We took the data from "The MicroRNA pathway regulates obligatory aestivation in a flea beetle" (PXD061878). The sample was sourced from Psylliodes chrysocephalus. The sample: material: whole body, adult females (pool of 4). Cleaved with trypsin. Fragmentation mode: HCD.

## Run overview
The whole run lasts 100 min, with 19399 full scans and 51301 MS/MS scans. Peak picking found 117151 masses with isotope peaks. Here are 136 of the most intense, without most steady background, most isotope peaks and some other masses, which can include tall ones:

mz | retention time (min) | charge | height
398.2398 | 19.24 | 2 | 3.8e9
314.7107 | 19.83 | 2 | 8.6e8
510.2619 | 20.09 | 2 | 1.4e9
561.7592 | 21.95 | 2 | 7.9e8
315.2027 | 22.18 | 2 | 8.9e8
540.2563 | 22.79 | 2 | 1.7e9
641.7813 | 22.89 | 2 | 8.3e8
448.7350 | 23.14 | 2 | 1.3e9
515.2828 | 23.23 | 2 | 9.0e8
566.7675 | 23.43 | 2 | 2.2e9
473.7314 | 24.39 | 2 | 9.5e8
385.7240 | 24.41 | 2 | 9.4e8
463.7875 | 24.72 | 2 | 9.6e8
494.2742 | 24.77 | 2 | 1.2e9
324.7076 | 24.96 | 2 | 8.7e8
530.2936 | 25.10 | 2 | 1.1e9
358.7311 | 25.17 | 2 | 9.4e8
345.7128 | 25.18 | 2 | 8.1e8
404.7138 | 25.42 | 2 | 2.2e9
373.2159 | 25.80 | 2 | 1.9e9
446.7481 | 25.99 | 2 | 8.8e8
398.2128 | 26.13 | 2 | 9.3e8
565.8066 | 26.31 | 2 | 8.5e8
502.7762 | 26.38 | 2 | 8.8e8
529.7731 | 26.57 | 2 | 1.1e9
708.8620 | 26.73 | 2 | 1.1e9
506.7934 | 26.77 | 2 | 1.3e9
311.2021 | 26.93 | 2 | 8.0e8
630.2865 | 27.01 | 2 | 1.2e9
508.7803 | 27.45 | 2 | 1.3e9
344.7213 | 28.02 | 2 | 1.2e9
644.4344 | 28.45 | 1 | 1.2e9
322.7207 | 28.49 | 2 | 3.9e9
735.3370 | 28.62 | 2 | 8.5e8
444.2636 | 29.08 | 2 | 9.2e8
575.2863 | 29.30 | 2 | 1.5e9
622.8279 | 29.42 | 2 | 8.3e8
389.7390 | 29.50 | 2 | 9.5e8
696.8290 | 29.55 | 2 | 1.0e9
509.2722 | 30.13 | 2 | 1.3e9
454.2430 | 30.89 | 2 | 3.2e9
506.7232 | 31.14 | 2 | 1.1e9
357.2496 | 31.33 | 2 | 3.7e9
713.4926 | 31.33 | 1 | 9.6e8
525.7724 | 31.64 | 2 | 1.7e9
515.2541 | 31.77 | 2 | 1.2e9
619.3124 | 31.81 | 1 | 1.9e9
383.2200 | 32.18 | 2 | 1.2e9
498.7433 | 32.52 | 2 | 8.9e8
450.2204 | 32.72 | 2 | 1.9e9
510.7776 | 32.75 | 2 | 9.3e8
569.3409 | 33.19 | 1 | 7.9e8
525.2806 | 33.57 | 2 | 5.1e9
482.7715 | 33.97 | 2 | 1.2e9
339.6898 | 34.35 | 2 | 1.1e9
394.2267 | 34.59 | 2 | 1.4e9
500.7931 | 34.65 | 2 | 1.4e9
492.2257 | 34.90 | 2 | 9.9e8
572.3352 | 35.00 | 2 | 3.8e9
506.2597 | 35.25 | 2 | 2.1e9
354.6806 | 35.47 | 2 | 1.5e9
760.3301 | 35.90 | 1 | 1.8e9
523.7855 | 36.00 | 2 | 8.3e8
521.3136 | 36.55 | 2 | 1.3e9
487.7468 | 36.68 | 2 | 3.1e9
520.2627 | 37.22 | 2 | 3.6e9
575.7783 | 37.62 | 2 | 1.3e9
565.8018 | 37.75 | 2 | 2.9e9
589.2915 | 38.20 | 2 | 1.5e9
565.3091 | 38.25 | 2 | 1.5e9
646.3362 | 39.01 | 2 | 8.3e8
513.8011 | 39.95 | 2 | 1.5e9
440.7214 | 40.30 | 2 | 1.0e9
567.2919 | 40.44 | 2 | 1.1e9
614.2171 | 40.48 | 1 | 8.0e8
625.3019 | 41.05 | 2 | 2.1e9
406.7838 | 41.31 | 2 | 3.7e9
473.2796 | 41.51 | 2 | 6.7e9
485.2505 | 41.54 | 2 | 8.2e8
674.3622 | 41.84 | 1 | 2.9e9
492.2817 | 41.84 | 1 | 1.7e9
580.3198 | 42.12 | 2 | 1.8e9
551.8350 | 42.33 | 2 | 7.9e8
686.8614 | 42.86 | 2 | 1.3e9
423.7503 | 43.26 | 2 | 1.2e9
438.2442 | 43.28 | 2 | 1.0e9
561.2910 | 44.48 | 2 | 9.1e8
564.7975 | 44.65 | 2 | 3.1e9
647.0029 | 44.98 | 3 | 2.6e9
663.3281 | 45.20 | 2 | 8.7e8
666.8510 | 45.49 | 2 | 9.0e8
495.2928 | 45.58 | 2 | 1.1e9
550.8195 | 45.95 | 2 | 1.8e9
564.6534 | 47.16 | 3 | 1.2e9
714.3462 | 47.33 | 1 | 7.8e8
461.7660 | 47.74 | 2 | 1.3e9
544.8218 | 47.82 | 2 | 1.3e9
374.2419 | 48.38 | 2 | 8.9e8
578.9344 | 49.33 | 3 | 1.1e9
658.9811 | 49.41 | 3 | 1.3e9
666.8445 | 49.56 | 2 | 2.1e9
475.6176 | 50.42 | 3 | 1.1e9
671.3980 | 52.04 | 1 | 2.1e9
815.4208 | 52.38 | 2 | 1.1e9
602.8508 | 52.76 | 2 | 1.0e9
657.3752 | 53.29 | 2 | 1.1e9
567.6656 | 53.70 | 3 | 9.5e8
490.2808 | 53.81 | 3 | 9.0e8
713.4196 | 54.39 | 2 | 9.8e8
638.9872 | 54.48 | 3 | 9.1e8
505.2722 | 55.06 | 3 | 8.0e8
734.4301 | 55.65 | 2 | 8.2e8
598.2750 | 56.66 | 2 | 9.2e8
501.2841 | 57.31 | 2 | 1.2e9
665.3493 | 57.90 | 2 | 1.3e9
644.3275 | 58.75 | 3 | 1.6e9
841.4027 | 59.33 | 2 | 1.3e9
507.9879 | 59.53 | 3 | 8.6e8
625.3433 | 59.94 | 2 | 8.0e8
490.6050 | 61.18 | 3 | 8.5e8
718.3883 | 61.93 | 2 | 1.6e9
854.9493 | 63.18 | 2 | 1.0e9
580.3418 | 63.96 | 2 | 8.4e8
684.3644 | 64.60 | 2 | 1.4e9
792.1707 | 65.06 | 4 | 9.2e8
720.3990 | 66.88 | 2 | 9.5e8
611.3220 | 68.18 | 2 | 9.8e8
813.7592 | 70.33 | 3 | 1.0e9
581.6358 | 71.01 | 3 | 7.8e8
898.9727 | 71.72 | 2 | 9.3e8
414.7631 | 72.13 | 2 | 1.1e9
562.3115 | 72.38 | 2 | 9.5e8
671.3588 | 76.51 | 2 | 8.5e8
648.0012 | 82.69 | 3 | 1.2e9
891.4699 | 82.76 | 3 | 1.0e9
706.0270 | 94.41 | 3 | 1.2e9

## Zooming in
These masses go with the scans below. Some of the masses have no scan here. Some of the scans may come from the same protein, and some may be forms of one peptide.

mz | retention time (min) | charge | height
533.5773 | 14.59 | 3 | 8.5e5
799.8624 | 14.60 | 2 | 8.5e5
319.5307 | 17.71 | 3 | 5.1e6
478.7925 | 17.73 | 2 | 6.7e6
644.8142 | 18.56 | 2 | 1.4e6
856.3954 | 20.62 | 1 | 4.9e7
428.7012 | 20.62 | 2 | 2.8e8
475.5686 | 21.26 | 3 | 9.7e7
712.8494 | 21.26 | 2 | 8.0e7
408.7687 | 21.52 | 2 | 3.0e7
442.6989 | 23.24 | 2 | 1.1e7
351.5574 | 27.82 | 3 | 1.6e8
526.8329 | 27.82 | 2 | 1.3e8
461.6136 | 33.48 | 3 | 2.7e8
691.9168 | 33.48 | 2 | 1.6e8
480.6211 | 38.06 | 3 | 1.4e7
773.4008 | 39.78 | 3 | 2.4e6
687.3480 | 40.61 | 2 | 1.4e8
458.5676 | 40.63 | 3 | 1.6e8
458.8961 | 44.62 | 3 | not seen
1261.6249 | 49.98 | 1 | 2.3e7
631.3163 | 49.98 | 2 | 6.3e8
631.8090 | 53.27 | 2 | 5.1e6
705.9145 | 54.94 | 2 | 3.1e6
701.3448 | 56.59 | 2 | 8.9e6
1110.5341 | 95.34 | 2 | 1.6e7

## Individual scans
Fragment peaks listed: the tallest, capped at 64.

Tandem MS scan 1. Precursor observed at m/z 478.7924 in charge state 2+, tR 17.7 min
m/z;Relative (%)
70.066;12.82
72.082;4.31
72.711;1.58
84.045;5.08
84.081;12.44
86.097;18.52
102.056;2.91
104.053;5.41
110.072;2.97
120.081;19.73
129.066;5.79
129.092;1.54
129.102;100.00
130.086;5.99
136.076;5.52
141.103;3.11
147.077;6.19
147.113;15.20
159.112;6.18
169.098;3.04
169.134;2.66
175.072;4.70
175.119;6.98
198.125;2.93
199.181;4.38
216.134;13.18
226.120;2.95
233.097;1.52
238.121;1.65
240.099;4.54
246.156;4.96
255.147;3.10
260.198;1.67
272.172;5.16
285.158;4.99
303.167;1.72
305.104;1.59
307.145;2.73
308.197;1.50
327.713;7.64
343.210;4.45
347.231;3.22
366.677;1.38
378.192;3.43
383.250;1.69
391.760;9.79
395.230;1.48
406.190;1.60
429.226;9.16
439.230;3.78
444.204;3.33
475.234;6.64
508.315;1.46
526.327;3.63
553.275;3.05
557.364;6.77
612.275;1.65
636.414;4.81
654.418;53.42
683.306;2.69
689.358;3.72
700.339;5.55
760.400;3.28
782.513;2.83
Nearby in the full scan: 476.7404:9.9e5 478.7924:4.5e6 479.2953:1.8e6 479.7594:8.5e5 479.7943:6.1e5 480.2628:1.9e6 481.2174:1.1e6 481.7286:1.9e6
First choice: SSKPPLSLK [0.99]
Protein: Acyl carrier protein (PSYICH_LOCUS10494, A0A9P0D144)
Assigned peaks: {"y(1)": 147.113, "y(2)": 260.198, "y(3)": 347.231, "y(5)": 557.364, "y(6)": 654.418, "y(6)++": 327.713, "y(7)": 782.513, "y(7)++": 391.760, "b(2)": 175.072, "b(3)": 303.167, "y(1)-H2O": 129.102, "y(1)-NH3": 130.086, "y(6)-H2O": 636.414, "y(7)-NH3++": 383.250, "b(3)-H2O": 285.158, "a(2)": 147.077, "int PPL": 308.197, "int PPLS": 395.230, "int PPLSL": 508.315, "imm. P": 70.066, "imm. K-NH3": 84.081, "imm. L/I": 86.097}

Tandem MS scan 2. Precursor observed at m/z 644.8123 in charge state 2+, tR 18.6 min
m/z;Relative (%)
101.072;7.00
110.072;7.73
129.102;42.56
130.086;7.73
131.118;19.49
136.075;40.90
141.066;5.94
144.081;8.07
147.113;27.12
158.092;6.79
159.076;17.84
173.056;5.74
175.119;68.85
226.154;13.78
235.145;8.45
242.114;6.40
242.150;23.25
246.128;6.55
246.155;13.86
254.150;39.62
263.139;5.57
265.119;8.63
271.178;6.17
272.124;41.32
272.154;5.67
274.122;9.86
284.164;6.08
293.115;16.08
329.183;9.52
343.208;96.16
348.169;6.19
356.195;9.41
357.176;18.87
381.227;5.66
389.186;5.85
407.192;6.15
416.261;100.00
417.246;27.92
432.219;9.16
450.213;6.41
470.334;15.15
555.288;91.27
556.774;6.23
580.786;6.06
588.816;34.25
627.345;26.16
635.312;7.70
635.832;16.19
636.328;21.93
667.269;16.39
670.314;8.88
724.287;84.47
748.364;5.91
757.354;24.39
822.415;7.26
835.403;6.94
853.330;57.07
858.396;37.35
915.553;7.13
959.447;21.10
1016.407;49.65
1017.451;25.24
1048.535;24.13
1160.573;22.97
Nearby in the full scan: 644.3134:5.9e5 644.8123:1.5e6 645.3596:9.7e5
First choice: GTLGTTSDPDPAR with an M+1 precursor [0.99]
Protein: MHD domain-containing protein (PSYICH_LOCUS15555, A0A9P0DEV0)
Assigned peaks: {"y(1)": 175.119, "y(2)": 246.155, "y(3)": 343.208, "y(5)": 555.288, "y(6)": 670.314, "y(7)": 757.354, "y(8)": 858.396, "y(9)": 959.447, "b(2)": 159.076, "b(4)": 329.183, "y(1)-NH3": 158.092, "b(2)-H2O": 141.066, "b(3)-H2O": 254.150, "precursor-H2O++": 635.312}

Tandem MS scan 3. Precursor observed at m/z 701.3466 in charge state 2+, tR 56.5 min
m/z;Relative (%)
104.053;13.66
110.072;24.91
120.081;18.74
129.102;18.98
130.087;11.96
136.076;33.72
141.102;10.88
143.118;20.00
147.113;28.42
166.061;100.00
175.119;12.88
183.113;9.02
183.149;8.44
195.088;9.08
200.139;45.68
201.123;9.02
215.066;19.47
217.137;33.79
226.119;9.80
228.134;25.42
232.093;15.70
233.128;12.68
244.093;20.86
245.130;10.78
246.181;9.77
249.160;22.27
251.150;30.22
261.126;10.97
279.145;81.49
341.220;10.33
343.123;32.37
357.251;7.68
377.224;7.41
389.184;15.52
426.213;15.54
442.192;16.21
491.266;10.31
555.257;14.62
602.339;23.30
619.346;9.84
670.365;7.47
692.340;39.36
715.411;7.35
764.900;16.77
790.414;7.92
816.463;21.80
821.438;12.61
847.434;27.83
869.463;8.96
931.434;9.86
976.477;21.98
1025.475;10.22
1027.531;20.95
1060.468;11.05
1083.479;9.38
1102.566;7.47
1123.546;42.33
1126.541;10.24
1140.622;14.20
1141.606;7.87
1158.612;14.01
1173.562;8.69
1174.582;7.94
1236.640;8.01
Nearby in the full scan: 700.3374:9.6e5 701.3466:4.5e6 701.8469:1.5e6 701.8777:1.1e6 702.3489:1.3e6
First choice: (+27.99)-HLFEGGLENMVK [0.90]
Protein: Troponin T (PSYICH_LOCUS3557, A0A9P0CMD6)
Assigned peaks: {"y(1)": 147.113, "y(2)": 246.181, "y(3)": 377.224, "y(4)": 491.266, "y(7)": 790.414, "y(8)": 847.434, "y(9)": 976.477, "y(10)": 1123.546, "y(11)": 1236.640, "b(1)": 166.061, "b(2)": 279.145, "b(3)": 426.213, "b(4)": 555.257, "b(9)": 1025.475, "y(1)-H2O": 129.102, "y(1)-NH3": 130.087, "a(2)": 251.150, "precursor-H2O++": 692.340, "int GGL": 228.134, "int EN": 244.093, "imm. M": 104.053, "imm. H": 110.072, "imm. F": 120.081}

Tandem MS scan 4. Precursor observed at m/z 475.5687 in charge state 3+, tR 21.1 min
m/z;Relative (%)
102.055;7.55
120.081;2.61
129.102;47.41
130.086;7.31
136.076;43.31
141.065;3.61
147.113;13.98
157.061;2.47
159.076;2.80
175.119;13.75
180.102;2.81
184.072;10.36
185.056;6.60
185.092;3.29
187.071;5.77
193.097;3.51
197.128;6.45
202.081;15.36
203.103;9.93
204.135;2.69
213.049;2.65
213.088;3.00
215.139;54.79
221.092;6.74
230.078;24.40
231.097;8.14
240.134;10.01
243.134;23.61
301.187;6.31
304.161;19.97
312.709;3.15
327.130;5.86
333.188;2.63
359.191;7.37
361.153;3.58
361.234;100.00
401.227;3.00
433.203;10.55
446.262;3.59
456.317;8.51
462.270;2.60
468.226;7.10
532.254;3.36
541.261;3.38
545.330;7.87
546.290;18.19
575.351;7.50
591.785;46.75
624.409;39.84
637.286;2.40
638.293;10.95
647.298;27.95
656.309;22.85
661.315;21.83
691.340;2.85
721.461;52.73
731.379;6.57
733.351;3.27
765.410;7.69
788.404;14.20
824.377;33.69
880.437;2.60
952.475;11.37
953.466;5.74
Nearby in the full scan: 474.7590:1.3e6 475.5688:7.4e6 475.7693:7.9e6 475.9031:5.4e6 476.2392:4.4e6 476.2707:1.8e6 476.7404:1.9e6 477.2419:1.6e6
First choice: LETEKYDLEER [0.99]
Protein: Troponin T (PSYICH_LOCUS3557, A0A9P0CMD6)
Assigned peaks: {"y(1)": 175.119, "y(2)": 304.161, "y(3)": 433.203, "y(4)": 546.290, "y(5)": 661.315, "y(6)": 824.377, "y(7)": 952.475, "y(8)++": 541.261, "y(9)++": 591.785, "y(10)++": 656.309, "b(2)": 243.134, "y(7)-NH3++": 468.226, "y(8)-H2O++": 532.254, "y(10)-H2O++": 647.298, "a(2)": 215.139, "int ET-CO": 203.103, "int ET-H2O": 213.088, "int ET": 231.097, "int TEK": 359.191, "imm. E": 102.055, "imm. Y": 136.076}
Likely interfering peptide: NDPPAPVIK, 2+, precursor 475.77. Ions: y(1) 147.113, b(2) 230.078, b(3) 327.130, y(4) 456.317, y(6) 624.409, b(7) 691.340, y(7) 721.461

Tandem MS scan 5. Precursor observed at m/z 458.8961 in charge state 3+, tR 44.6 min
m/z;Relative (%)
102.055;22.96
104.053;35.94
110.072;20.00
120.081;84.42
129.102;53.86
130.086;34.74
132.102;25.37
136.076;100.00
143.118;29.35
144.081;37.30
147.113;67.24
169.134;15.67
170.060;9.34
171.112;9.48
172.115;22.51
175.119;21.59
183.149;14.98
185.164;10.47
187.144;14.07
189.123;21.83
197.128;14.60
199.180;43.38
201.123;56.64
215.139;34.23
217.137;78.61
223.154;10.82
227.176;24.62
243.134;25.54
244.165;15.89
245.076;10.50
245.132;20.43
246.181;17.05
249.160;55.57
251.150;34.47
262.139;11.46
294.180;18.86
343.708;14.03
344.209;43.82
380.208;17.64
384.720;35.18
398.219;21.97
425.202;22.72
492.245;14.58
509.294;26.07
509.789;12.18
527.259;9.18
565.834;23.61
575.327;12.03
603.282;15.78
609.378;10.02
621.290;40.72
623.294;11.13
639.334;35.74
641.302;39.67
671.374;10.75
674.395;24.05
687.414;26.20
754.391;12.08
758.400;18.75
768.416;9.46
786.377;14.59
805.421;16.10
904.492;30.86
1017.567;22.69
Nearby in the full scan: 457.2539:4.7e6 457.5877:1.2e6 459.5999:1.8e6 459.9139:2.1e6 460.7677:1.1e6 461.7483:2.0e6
First choice: HLFEGGLEN(+0.98)MVK [0.95]
Protein: Troponin T (PSYICH_LOCUS3557, A0A9P0CMD6)
Assigned peaks: {"y(1)": 147.113, "y(2)": 246.181, "y(4)": 492.245, "y(5)": 621.290, "b(2)": 251.150, "b(3)": 398.219, "b(4)": 527.259, "b(6)": 641.302, "b(7)": 754.391, "y(1)-H2O": 129.102, "y(1)-NH3": 130.086, "y(5)-H2O": 603.282, "b(3)-H2O": 380.208, "b(6)-H2O": 623.294, "a(2)": 223.154, "imm. E": 102.055, "imm. M": 104.053, "imm. H": 110.072, "imm. F": 120.081}

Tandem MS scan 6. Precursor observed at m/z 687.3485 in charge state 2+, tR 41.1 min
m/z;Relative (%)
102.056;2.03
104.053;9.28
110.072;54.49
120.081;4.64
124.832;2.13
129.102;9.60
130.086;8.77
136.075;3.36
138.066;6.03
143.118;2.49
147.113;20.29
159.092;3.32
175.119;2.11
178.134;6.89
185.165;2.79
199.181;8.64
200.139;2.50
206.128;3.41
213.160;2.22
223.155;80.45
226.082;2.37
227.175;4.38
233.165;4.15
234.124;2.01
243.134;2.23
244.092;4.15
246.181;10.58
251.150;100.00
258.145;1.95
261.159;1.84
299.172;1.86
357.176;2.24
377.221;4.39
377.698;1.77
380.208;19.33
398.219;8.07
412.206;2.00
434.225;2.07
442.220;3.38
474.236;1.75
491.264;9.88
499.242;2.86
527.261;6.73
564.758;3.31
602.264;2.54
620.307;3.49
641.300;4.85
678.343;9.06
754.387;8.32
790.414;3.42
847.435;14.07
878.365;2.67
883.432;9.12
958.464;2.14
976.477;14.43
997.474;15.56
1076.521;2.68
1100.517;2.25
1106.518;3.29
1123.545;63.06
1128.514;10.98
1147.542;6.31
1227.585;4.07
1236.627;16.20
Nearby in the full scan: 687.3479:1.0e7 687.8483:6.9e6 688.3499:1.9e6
Against scan 5, this peptide measures about 0.98 Da lighter. Recurring here: scan 5's b(2), b(3), b(4), b(6), b(7), y(1) and y(2). Moved by the same mass: that scan's y(4) to 491.264, y(5) to 620.307.
First choice: HLFEGGLENMVK [0.99]
Protein: Troponin T (PSYICH_LOCUS3557, A0A9P0CMD6)
Assigned peaks: {"y(1)": 147.113, "y(2)": 246.181, "y(3)": 377.221, "y(4)": 491.264, "y(5)": 620.307, "y(7)": 790.414, "y(8)": 847.435, "y(9)": 976.477, "y(10)": 1123.545, "y(11)": 1236.627, "b(2)": 251.150, "b(3)": 398.219, "b(4)": 527.261, "b(6)": 641.300, "b(7)": 754.387, "b(7)++": 377.698, "b(8)": 883.432, "b(8)++": 442.220, "b(9)": 997.474, "b(9)++": 499.242, "b(10)": 1128.514, "b(10)++": 564.758, "b(11)": 1227.585, "y(1)-H2O": 129.102, "y(1)-NH3": 130.086, "y(4)-NH3": 474.236, "y(9)-H2O": 958.464, "y(10)-NH3": 1106.518, "b(3)-H2O": 380.208, "a(2)": 223.155, "a(10)": 1100.517, "precursor-H2O++": 678.343, "int EN-H2O": 226.082, "int LF-CO": 233.165, "int LE": 243.134, "int EN": 244.092, "int LF": 261.159, "int LEN": 357.176, "imm. E": 102.056, "imm. M": 104.053, "imm. H": 110.072, "imm. F": 120.081}

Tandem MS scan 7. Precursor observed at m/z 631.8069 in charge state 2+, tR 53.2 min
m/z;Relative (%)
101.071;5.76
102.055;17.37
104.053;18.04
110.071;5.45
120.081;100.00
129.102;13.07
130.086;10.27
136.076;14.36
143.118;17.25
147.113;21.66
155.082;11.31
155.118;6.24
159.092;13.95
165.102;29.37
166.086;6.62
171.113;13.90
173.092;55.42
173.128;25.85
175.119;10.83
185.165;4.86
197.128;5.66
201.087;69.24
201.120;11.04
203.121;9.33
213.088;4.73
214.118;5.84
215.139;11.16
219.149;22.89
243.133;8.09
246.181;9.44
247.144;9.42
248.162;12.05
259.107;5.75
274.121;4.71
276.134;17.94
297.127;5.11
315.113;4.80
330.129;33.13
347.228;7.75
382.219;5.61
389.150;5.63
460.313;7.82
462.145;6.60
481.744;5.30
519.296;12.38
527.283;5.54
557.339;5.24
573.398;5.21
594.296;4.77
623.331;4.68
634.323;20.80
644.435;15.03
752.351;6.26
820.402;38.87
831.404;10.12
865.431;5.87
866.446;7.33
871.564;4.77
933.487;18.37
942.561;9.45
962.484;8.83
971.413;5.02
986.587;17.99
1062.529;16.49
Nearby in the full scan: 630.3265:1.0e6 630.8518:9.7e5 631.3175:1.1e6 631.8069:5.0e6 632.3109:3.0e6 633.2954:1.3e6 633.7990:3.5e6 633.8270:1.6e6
First choice: AQ(+0.98)ELWDC(+57.02)IVK [0.98]
Protein: Troponin T (PSYICH_LOCUS3557, A0A9P0CMD6)
Assigned peaks: {"y(1)": 147.113, "y(2)": 246.181, "y(4)": 519.296, "y(5)": 634.323, "y(6)": 820.402, "y(7)": 933.487, "y(8)": 1062.529, "b(2)": 201.087, "b(3)": 330.129, "y(1)-H2O": 129.102, "y(1)-NH3": 130.086, "a(2)": 173.092, "int DC(+57.02)I": 389.150, "int WDC(+57.02)": 462.145, "imm. E": 102.055, "imm. W": 159.092}

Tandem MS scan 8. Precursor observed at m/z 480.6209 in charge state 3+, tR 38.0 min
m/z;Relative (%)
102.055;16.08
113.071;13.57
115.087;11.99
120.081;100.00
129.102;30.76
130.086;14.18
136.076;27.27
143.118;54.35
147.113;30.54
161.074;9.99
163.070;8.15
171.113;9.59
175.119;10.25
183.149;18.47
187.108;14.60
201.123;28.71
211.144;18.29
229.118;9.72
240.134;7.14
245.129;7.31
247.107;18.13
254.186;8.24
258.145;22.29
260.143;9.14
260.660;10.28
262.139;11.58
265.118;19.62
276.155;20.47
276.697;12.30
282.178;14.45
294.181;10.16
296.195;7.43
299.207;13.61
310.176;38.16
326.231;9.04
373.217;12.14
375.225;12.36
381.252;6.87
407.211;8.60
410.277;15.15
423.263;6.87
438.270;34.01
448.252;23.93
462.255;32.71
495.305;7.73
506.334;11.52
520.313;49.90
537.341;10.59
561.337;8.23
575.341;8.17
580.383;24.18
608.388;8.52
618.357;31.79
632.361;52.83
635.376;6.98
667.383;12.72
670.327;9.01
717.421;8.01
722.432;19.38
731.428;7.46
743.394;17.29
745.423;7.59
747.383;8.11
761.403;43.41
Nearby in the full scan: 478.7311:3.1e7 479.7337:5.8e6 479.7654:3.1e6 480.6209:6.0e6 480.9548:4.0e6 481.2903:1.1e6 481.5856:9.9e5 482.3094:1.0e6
First choice: (+57.02)-IKPLAVEGLSVEK [0.85]; else something else [0.15]
Protein: Troponin T (PSYICH_LOCUS3557, A0A9P0CMD6)
Assigned peaks: {"y(1)": 147.113, "y(2)": 276.155, "y(3)": 375.225, "y(4)": 462.255, "y(5)": 575.341, "y(6)": 632.361, "y(7)": 761.403, "y(12)++": 635.376, "b(1)": 171.113, "b(2)": 299.207, "b(5)": 580.383, "y(1)-H2O": 129.102, "y(1)-NH3": 130.086, "y(2)-H2O": 258.145, "y(7)-H2O": 743.394, "b(2)-NH3": 282.178, "a(1)": 143.118, "int PLAV": 381.252, "int KPLA": 410.277, "imm. E": 102.055}

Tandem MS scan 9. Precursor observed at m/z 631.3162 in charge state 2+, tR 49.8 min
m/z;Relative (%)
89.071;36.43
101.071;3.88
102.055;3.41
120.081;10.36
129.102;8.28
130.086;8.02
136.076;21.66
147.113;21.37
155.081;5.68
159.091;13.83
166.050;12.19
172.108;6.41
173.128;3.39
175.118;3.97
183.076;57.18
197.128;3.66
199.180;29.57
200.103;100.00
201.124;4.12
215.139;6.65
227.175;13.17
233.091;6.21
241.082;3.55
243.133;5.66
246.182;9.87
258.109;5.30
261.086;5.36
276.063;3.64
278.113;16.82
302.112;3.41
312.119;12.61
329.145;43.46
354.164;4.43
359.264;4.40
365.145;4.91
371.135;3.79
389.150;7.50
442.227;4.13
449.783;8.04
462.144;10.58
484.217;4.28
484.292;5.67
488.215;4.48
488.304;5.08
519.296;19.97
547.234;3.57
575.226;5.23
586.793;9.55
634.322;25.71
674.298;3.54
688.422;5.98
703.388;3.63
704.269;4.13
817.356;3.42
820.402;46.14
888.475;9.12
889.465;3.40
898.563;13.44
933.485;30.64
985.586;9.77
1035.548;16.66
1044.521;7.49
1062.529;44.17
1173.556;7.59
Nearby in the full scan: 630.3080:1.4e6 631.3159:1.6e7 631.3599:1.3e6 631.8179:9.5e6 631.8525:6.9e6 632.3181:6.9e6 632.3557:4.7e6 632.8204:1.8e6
Compared with scan 7, this peptide measures about 0.98 Da lighter. Recurring here: that scan's y(1), y(2), y(4), y(5), y(6), y(7) and y(8). Shifted by that mass: that scan's b(2) to 200.103, b(3) to 329.145.
First choice: AQELWDC(+57.02)IVK [0.99]
Protein: Troponin T (PSYICH_LOCUS3557, A0A9P0CMD6)
Assigned peaks: {"y(1)": 147.113, "y(2)": 246.182, "y(3)": 359.264, "y(4)": 519.296, "y(5)": 634.322, "y(6)": 820.402, "y(7)": 933.485, "y(8)": 1062.529, "b(2)": 200.103, "b(3)": 329.145, "b(4)": 442.227, "y(1)-H2O": 129.102, "y(1)-NH3": 130.086, "y(8)-H2O": 1044.521, "y(9)-NH3": 1173.556, "y(9)-H2O++": 586.793, "b(2)-NH3": 183.076, "b(3)-NH3": 312.119, "a(2)": 172.108, "int EL-CO": 215.139, "int EL": 243.133, "int QE": 258.109, "int DC(+57.02)": 276.063, "int WD": 302.112, "int DC(+57.02)I": 389.150, "int WDC(+57.02)": 462.144, "int DC(+57.02)IV": 488.215, "int LWDC(+57.02)": 575.226, "imm. Q": 101.071, "imm. E": 102.055, "imm. W": 159.091}
Likely interfering peptide: YNSPLTVVLEK, 2+, precursor 631.85. Ions: b(2) 278.113, b(3) 365.145, y(4) 488.304, y(6) 688.422, y(8) 898.563, y(9) 985.586

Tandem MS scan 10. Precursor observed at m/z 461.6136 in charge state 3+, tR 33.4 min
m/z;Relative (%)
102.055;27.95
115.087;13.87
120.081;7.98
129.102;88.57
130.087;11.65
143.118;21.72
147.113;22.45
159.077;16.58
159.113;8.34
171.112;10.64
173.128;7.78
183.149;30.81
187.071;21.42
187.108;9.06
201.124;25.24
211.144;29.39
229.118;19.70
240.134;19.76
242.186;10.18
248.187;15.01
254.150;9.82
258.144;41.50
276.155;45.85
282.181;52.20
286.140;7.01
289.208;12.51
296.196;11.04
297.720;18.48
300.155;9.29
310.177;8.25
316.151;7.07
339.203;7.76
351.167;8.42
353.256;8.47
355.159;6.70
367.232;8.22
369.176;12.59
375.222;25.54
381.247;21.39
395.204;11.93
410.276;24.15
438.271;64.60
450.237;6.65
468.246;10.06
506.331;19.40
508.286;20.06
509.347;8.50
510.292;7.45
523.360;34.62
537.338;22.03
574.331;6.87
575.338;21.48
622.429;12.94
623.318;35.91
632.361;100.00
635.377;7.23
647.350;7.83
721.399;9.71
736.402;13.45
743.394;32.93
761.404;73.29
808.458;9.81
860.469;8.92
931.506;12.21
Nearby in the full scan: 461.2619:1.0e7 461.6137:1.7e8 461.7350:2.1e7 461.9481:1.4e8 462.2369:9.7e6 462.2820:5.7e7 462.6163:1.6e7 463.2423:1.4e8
Compared with scan 8, this peptide measures about 57.02 Da lighter. Shared peaks include that scan's y(1), y(2), y(3), y(5), y(6), y(7) and y(12)++. Shifted by that mass: scan 8's b(2) to 242.186, b(5) to 523.360.
First choice: IKPLAVEGLSVEK [0.99]
Protein: Troponin T (PSYICH_LOCUS3557, A0A9P0CMD6)
Assigned peaks: {"y(1)": 147.113, "y(2)": 276.155, "y(3)": 375.222, "y(5)": 575.338, "y(6)": 632.361, "y(7)": 761.404, "y(8)": 860.469, "y(9)": 931.506, "y(12)++": 635.377, "b(2)": 242.186, "b(5)": 523.360, "b(6)": 622.429, "y(1)-H2O": 129.102, "y(1)-NH3": 130.087, "y(2)-H2O": 258.144, "y(7)-H2O": 743.394, "b(5)-NH3": 506.331, "b(7)-H2O++": 367.232, "int PLA": 282.181, "int VEG": 286.140, "int AVE": 300.155, "int SVE": 316.151, "int PLAV": 381.247, "int KPLA": 410.276, "int PLAVE": 510.292, "imm. E": 102.055}

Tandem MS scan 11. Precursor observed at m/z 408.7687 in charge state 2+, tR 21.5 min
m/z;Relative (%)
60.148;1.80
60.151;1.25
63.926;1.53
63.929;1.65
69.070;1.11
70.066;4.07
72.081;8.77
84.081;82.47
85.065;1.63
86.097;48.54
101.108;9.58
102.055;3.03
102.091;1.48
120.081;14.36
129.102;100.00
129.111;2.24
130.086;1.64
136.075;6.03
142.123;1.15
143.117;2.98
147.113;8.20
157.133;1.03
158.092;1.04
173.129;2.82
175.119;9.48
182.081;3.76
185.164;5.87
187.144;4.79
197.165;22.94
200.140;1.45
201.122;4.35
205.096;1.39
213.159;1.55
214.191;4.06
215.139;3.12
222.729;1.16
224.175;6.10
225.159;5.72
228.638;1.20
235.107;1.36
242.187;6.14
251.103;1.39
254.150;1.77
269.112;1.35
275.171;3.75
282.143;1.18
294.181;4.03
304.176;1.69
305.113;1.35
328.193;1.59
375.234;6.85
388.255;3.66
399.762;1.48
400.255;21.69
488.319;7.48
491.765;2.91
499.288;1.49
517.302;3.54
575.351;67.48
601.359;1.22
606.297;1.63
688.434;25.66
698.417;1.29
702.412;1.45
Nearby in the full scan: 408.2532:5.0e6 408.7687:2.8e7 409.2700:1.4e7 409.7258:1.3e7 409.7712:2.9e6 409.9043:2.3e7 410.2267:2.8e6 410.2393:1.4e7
First choice: KISLSIR [0.90]
Protein: Troponin T (PSYICH_LOCUS3557, A0A9P0CMD6)
Assigned peaks: {"y(1)": 175.119, "y(3)": 375.234, "y(4)": 488.319, "y(5)": 575.351, "y(6)": 688.434, "b(2)": 242.187, "y(1)-NH3": 158.092, "b(2)-H2O": 224.175, "b(2)-NH3": 225.159, "a(1)": 101.108, "a(2)": 214.191, "precursor-H2O++": 399.762, "precursor-NH3++": 400.255, "imm. K-NH3": 84.081, "imm. L/I": 86.097}

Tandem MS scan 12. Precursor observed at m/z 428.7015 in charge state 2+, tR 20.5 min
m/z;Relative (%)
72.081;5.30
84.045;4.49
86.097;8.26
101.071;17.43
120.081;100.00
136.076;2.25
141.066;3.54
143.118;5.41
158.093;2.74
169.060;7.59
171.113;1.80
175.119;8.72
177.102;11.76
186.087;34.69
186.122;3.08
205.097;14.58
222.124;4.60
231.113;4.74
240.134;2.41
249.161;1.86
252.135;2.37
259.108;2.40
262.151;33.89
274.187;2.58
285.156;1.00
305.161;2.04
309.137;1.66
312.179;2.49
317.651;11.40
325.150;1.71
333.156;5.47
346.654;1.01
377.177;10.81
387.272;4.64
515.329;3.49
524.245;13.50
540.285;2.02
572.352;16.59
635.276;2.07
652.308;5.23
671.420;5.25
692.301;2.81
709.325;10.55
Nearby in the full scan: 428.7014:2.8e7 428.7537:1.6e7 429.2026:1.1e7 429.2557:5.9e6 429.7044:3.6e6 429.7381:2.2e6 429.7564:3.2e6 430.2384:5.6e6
First choice: FGQFDSR [0.99]
Protein: Troponin T (PSYICH_LOCUS3557, A0A9P0CMD6)
Assigned peaks: {"y(1)": 175.119, "y(2)": 262.151, "y(3)": 377.177, "y(4)": 524.245, "y(5)": 652.308, "y(6)": 709.325, "b(2)": 205.097, "b(3)": 333.156, "y(1)-NH3": 158.093, "y(5)-NH3": 635.276, "y(5)-H2O++": 317.651, "y(6)-NH3": 692.301, "y(6)-NH3++": 346.654, "a(2)": 177.102, "a(3)": 305.161, "imm. Q-NH3": 84.045, "imm. Q": 101.071, "imm. F": 120.081}
Likely interfering peptide: ANVGQLVR, 2+, precursor 428.75. Ions: b(2) 186.087, y(2) 274.187, b(3) 285.156, y(3) 387.272, y(4) 515.329, y(5) 572.352, y(6) 671.420

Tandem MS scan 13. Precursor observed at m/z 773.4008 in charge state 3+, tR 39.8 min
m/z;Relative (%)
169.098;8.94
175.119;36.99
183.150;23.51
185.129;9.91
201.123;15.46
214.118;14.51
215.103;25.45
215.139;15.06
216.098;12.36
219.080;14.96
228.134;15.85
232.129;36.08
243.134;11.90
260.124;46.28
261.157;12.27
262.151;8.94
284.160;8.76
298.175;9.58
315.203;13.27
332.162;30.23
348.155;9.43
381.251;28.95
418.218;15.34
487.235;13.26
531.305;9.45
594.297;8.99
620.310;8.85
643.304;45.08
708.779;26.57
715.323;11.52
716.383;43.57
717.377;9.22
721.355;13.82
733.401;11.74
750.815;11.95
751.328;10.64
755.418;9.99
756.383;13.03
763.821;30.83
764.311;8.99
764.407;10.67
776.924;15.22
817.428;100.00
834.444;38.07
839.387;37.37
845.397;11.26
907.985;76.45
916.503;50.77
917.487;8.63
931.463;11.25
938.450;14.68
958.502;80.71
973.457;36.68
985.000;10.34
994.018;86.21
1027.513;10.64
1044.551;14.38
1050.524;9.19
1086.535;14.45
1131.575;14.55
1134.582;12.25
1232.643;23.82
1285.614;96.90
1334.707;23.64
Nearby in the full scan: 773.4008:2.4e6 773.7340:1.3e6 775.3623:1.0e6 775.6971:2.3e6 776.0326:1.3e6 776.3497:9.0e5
First choice: SATKEEQAQITSQVTGQIGWR [0.90]
Protein: MHD domain-containing protein (PSYICH_LOCUS15555, A0A9P0DEV0)
Assigned peaks: {"y(1)": 175.119, "y(3)": 418.218, "y(4)": 531.305, "y(6)": 716.383, "y(7)": 817.428, "y(8)": 916.503, "y(9)": 1044.551, "y(10)": 1131.575, "y(11)": 1232.643, "b(3)": 260.124, "b(8)": 845.397, "b(9)": 973.457, "b(9)++": 487.235, "b(10)": 1086.535, "b(11)++": 594.297, "y(9)-NH3": 1027.513, "y(14)-NH3++": 764.407, "a(3)": 232.129}

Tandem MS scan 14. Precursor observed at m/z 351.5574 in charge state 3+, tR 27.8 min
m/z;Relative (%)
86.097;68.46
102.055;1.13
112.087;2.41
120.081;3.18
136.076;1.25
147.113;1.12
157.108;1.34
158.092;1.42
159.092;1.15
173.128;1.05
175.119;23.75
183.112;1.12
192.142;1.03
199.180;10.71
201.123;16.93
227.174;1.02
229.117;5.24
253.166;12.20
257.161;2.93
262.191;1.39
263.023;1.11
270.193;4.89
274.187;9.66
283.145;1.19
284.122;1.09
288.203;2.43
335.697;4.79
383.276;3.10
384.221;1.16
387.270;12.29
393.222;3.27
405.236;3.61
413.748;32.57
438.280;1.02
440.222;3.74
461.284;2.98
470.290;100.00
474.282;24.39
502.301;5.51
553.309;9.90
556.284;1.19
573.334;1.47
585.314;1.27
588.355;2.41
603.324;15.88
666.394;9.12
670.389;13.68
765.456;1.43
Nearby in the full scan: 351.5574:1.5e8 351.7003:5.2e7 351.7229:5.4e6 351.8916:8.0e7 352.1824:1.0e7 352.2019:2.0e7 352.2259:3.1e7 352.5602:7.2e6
First choice: LLRPADIVR [0.99]
Protein: Acyl carrier protein (PSYICH_LOCUS10494, A0A9P0D144)
Assigned peaks: {"y(1)": 175.119, "y(2)": 274.187, "y(3)": 387.270, "y(4)": 502.301, "y(5)": 573.334, "y(6)": 670.389, "y(6)++": 335.697, "y(7)++": 413.748, "y(8)++": 470.290, "b(2)": 227.174, "b(3)": 383.276, "b(3)++": 192.142, "b(6)": 666.394, "y(1)-H2O": 157.108, "y(1)-NH3": 158.092, "y(2)-NH3": 257.161, "y(7)-NH3++": 405.236, "y(8)-H2O++": 461.284, "a(2)": 199.180, "int DI-CO": 201.123, "int DI": 229.117, "int LR": 270.193, "int PAD": 284.122, "int LRPA": 438.280, "int RPAD": 440.222, "imm. L/I": 86.097, "imm. R-NH3": 112.087}

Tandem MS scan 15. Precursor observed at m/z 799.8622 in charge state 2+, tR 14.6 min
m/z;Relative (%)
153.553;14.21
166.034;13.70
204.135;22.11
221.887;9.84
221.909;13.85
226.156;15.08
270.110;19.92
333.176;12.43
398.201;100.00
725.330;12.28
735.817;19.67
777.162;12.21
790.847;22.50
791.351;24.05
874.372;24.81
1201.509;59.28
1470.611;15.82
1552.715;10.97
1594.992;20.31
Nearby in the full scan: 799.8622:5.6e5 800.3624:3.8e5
First choice: KPGDPETPEGEEEGK [0.90]
Protein: Troponin T (PSYICH_LOCUS3557, A0A9P0CMD6)
Assigned peaks: {"y(2)": 204.135, "y(3)": 333.176, "y(8)": 874.372, "y(11)": 1201.509, "y(14)": 1470.611, "y(14)++": 735.817, "b(2)": 226.156, "b(4)": 398.201, "precursor-H2O++": 790.847, "precursor-NH3++": 791.351}

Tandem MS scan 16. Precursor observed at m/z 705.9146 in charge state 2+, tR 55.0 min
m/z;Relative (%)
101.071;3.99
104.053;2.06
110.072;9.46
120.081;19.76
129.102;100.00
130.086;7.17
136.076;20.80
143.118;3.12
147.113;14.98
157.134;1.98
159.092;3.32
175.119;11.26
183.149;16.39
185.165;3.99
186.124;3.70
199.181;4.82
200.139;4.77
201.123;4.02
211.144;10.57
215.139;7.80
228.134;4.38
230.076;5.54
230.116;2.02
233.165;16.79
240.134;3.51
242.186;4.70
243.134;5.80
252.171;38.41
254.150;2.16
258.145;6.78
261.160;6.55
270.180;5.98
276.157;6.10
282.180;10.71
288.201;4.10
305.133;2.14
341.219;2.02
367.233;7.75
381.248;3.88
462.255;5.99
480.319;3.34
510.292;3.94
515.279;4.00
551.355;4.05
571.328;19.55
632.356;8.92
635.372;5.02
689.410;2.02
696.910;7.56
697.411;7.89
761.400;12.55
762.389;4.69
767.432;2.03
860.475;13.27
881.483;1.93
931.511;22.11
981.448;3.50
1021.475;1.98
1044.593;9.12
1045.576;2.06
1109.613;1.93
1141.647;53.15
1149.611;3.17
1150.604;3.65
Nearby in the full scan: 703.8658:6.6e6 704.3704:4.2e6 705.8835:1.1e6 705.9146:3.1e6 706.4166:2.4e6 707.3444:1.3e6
Relative to scan 10, the neutral mass is about 28.00 Da heavier. Shared peaks include scan 10's y(1), y(2), y(6), y(7), y(8), y(9) and y(12)++. Moved by the same mass: that scan's b(2) to 270.180, b(5) to 551.355.
First choice: (+27.99)-IKPLAVEGLSVEK [0.90]
Protein: Troponin T (PSYICH_LOCUS3557, A0A9P0CMD6)
Assigned peaks: {"y(1)": 147.113, "y(2)": 276.157, "y(4)": 462.255, "y(6)": 632.356, "y(7)": 761.400, "y(8)": 860.475, "y(9)": 931.511, "y(10)": 1044.593, "y(11)": 1141.647, "y(11)++": 571.328, "y(12)++": 635.372, "b(2)": 270.180, "b(3)": 367.233, "b(4)": 480.319, "b(5)": 551.355, "y(1)-H2O": 129.102, "y(1)-NH3": 130.086, "y(2)-H2O": 258.145, "b(2)-H2O": 252.171, "b(10)-NH3++": 510.292, "a(2)": 242.186, "precursor-H2O++": 696.910, "precursor-NH3++": 697.411, "int PL-CO": 183.149, "int LS": 201.123, "int PL": 211.144, "int PLA": 282.180, "int PLAV": 381.248}

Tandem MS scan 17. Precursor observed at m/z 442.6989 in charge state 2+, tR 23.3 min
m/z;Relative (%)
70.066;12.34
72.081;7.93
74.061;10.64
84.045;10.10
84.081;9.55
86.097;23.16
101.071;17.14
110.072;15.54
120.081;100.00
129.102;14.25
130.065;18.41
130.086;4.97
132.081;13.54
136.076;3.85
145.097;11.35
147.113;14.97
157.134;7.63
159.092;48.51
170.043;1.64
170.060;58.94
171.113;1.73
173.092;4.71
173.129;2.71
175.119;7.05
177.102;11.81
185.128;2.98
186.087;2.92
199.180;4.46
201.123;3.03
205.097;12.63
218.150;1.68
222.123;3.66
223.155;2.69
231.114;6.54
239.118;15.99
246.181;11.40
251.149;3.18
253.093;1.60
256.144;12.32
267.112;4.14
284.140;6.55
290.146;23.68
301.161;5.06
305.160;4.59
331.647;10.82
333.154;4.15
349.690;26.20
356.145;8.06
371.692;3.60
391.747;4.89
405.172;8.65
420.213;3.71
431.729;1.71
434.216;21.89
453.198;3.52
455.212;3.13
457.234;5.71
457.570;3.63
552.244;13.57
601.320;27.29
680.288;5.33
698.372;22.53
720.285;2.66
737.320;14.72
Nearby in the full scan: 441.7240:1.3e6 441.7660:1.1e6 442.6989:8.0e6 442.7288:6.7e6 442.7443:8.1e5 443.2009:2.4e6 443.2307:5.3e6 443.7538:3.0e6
Compared with scan 12, this peptide measures about 27.99 Da heavier. Shared peaks include that scan's b(2), b(3) and y(1). Shifted by that mass: scan 12's y(2) to 290.146, y(3) to 405.172, y(4) to 552.244, y(6) to 737.320.
First choice: FGQFDS(+27.99)R [0.90]
Protein: Troponin T (PSYICH_LOCUS3557, A0A9P0CMD6)
Assigned peaks: {"y(1)": 175.119, "y(2)": 290.146, "y(3)": 405.172, "y(4)": 552.244, "y(6)": 737.320, "b(2)": 205.097, "b(3)": 333.154, "y(5)-H2O++": 331.647, "a(2)": 177.102, "a(3)": 305.160, "imm. Q-NH3": 84.045, "imm. Q": 101.071, "imm. F": 120.081}

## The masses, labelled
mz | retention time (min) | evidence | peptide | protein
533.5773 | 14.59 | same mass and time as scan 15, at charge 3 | KPGDPETPEGEEEGK | Troponin T (A0A9P0CMD6)
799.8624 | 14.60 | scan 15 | KPGDPETPEGEEEGK | Troponin T (A0A9P0CMD6)
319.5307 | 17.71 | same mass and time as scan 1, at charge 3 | SSKPPLSLK | Acyl carrier protein (A0A9P0D144)
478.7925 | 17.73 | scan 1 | SSKPPLSLK | Acyl carrier protein (A0A9P0D144)
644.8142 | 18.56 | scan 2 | GTLGTTSDPDPAR with an M+1 precursor | MHD domain-containing protein (A0A9P0DEV0)
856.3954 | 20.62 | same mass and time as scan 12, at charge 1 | FGQFDSR | Troponin T (A0A9P0CMD6)
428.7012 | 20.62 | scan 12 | FGQFDSR | Troponin T (A0A9P0CMD6)
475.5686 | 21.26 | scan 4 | LETEKYDLEER | Troponin T (A0A9P0CMD6)
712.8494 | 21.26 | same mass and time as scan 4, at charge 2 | LETEKYDLEER | Troponin T (A0A9P0CMD6)
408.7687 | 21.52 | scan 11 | KISLSIR | Troponin T (A0A9P0CMD6)
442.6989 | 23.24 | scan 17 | FGQFDS(+27.99)R | Troponin T (A0A9P0CMD6)
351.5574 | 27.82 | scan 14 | LLRPADIVR | Acyl carrier protein (A0A9P0D144)
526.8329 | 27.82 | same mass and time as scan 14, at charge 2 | LLRPADIVR | Acyl carrier protein (A0A9P0D144)
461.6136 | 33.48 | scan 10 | IKPLAVEGLSVEK | Troponin T (A0A9P0CMD6)
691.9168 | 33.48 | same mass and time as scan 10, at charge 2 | IKPLAVEGLSVEK | Troponin T (A0A9P0CMD6)
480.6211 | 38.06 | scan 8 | (+57.02)-IKPLAVEGLSVEK | Troponin T (A0A9P0CMD6)
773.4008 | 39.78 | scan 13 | SATKEEQAQITSQVTGQIGWR | MHD domain-containing protein (A0A9P0DEV0)
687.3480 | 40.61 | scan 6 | HLFEGGLENMVK | Troponin T (A0A9P0CMD6)
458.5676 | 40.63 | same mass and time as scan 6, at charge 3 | HLFEGGLENMVK | Troponin T (A0A9P0CMD6)
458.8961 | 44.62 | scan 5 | HLFEGGLEN(+0.98)MVK | Troponin T (A0A9P0CMD6)
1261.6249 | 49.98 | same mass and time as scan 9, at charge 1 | AQELWDC(+57.02)IVK | Troponin T (A0A9P0CMD6)
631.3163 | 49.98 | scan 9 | AQELWDC(+57.02)IVK | Troponin T (A0A9P0CMD6)
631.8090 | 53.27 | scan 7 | AQ(+0.98)ELWDC(+57.02)IVK | Troponin T (A0A9P0CMD6)
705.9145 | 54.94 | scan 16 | (+27.99)-IKPLAVEGLSVEK | Troponin T (A0A9P0CMD6)
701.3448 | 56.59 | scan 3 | (+27.99)-HLFEGGLENMVK | Troponin T (A0A9P0CMD6)
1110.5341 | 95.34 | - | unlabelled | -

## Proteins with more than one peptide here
- Scans 1 and 14: 2 peptides of Acyl carrier protein (PSYICH_LOCUS10494, A0A9P0D144). These scans cover residues 65-73 and 134-142 of its 152 residues.
- Scans 2 and 13: 2 peptides of MHD domain-containing protein (PSYICH_LOCUS15555, A0A9P0DEV0). These scans cover residues 140-160 and 226-238 of its 438 residues.
- Scans 3, 4, 5, 6, 7, 8, 9, 10, 11, 12, 15, 16 and 17: 7 peptides of Troponin T (PSYICH_LOCUS3557, A0A9P0CMD6). These scans cover residues 178-197, 202-222, 283-294, 305-311 and 327-341 of its 383 residues.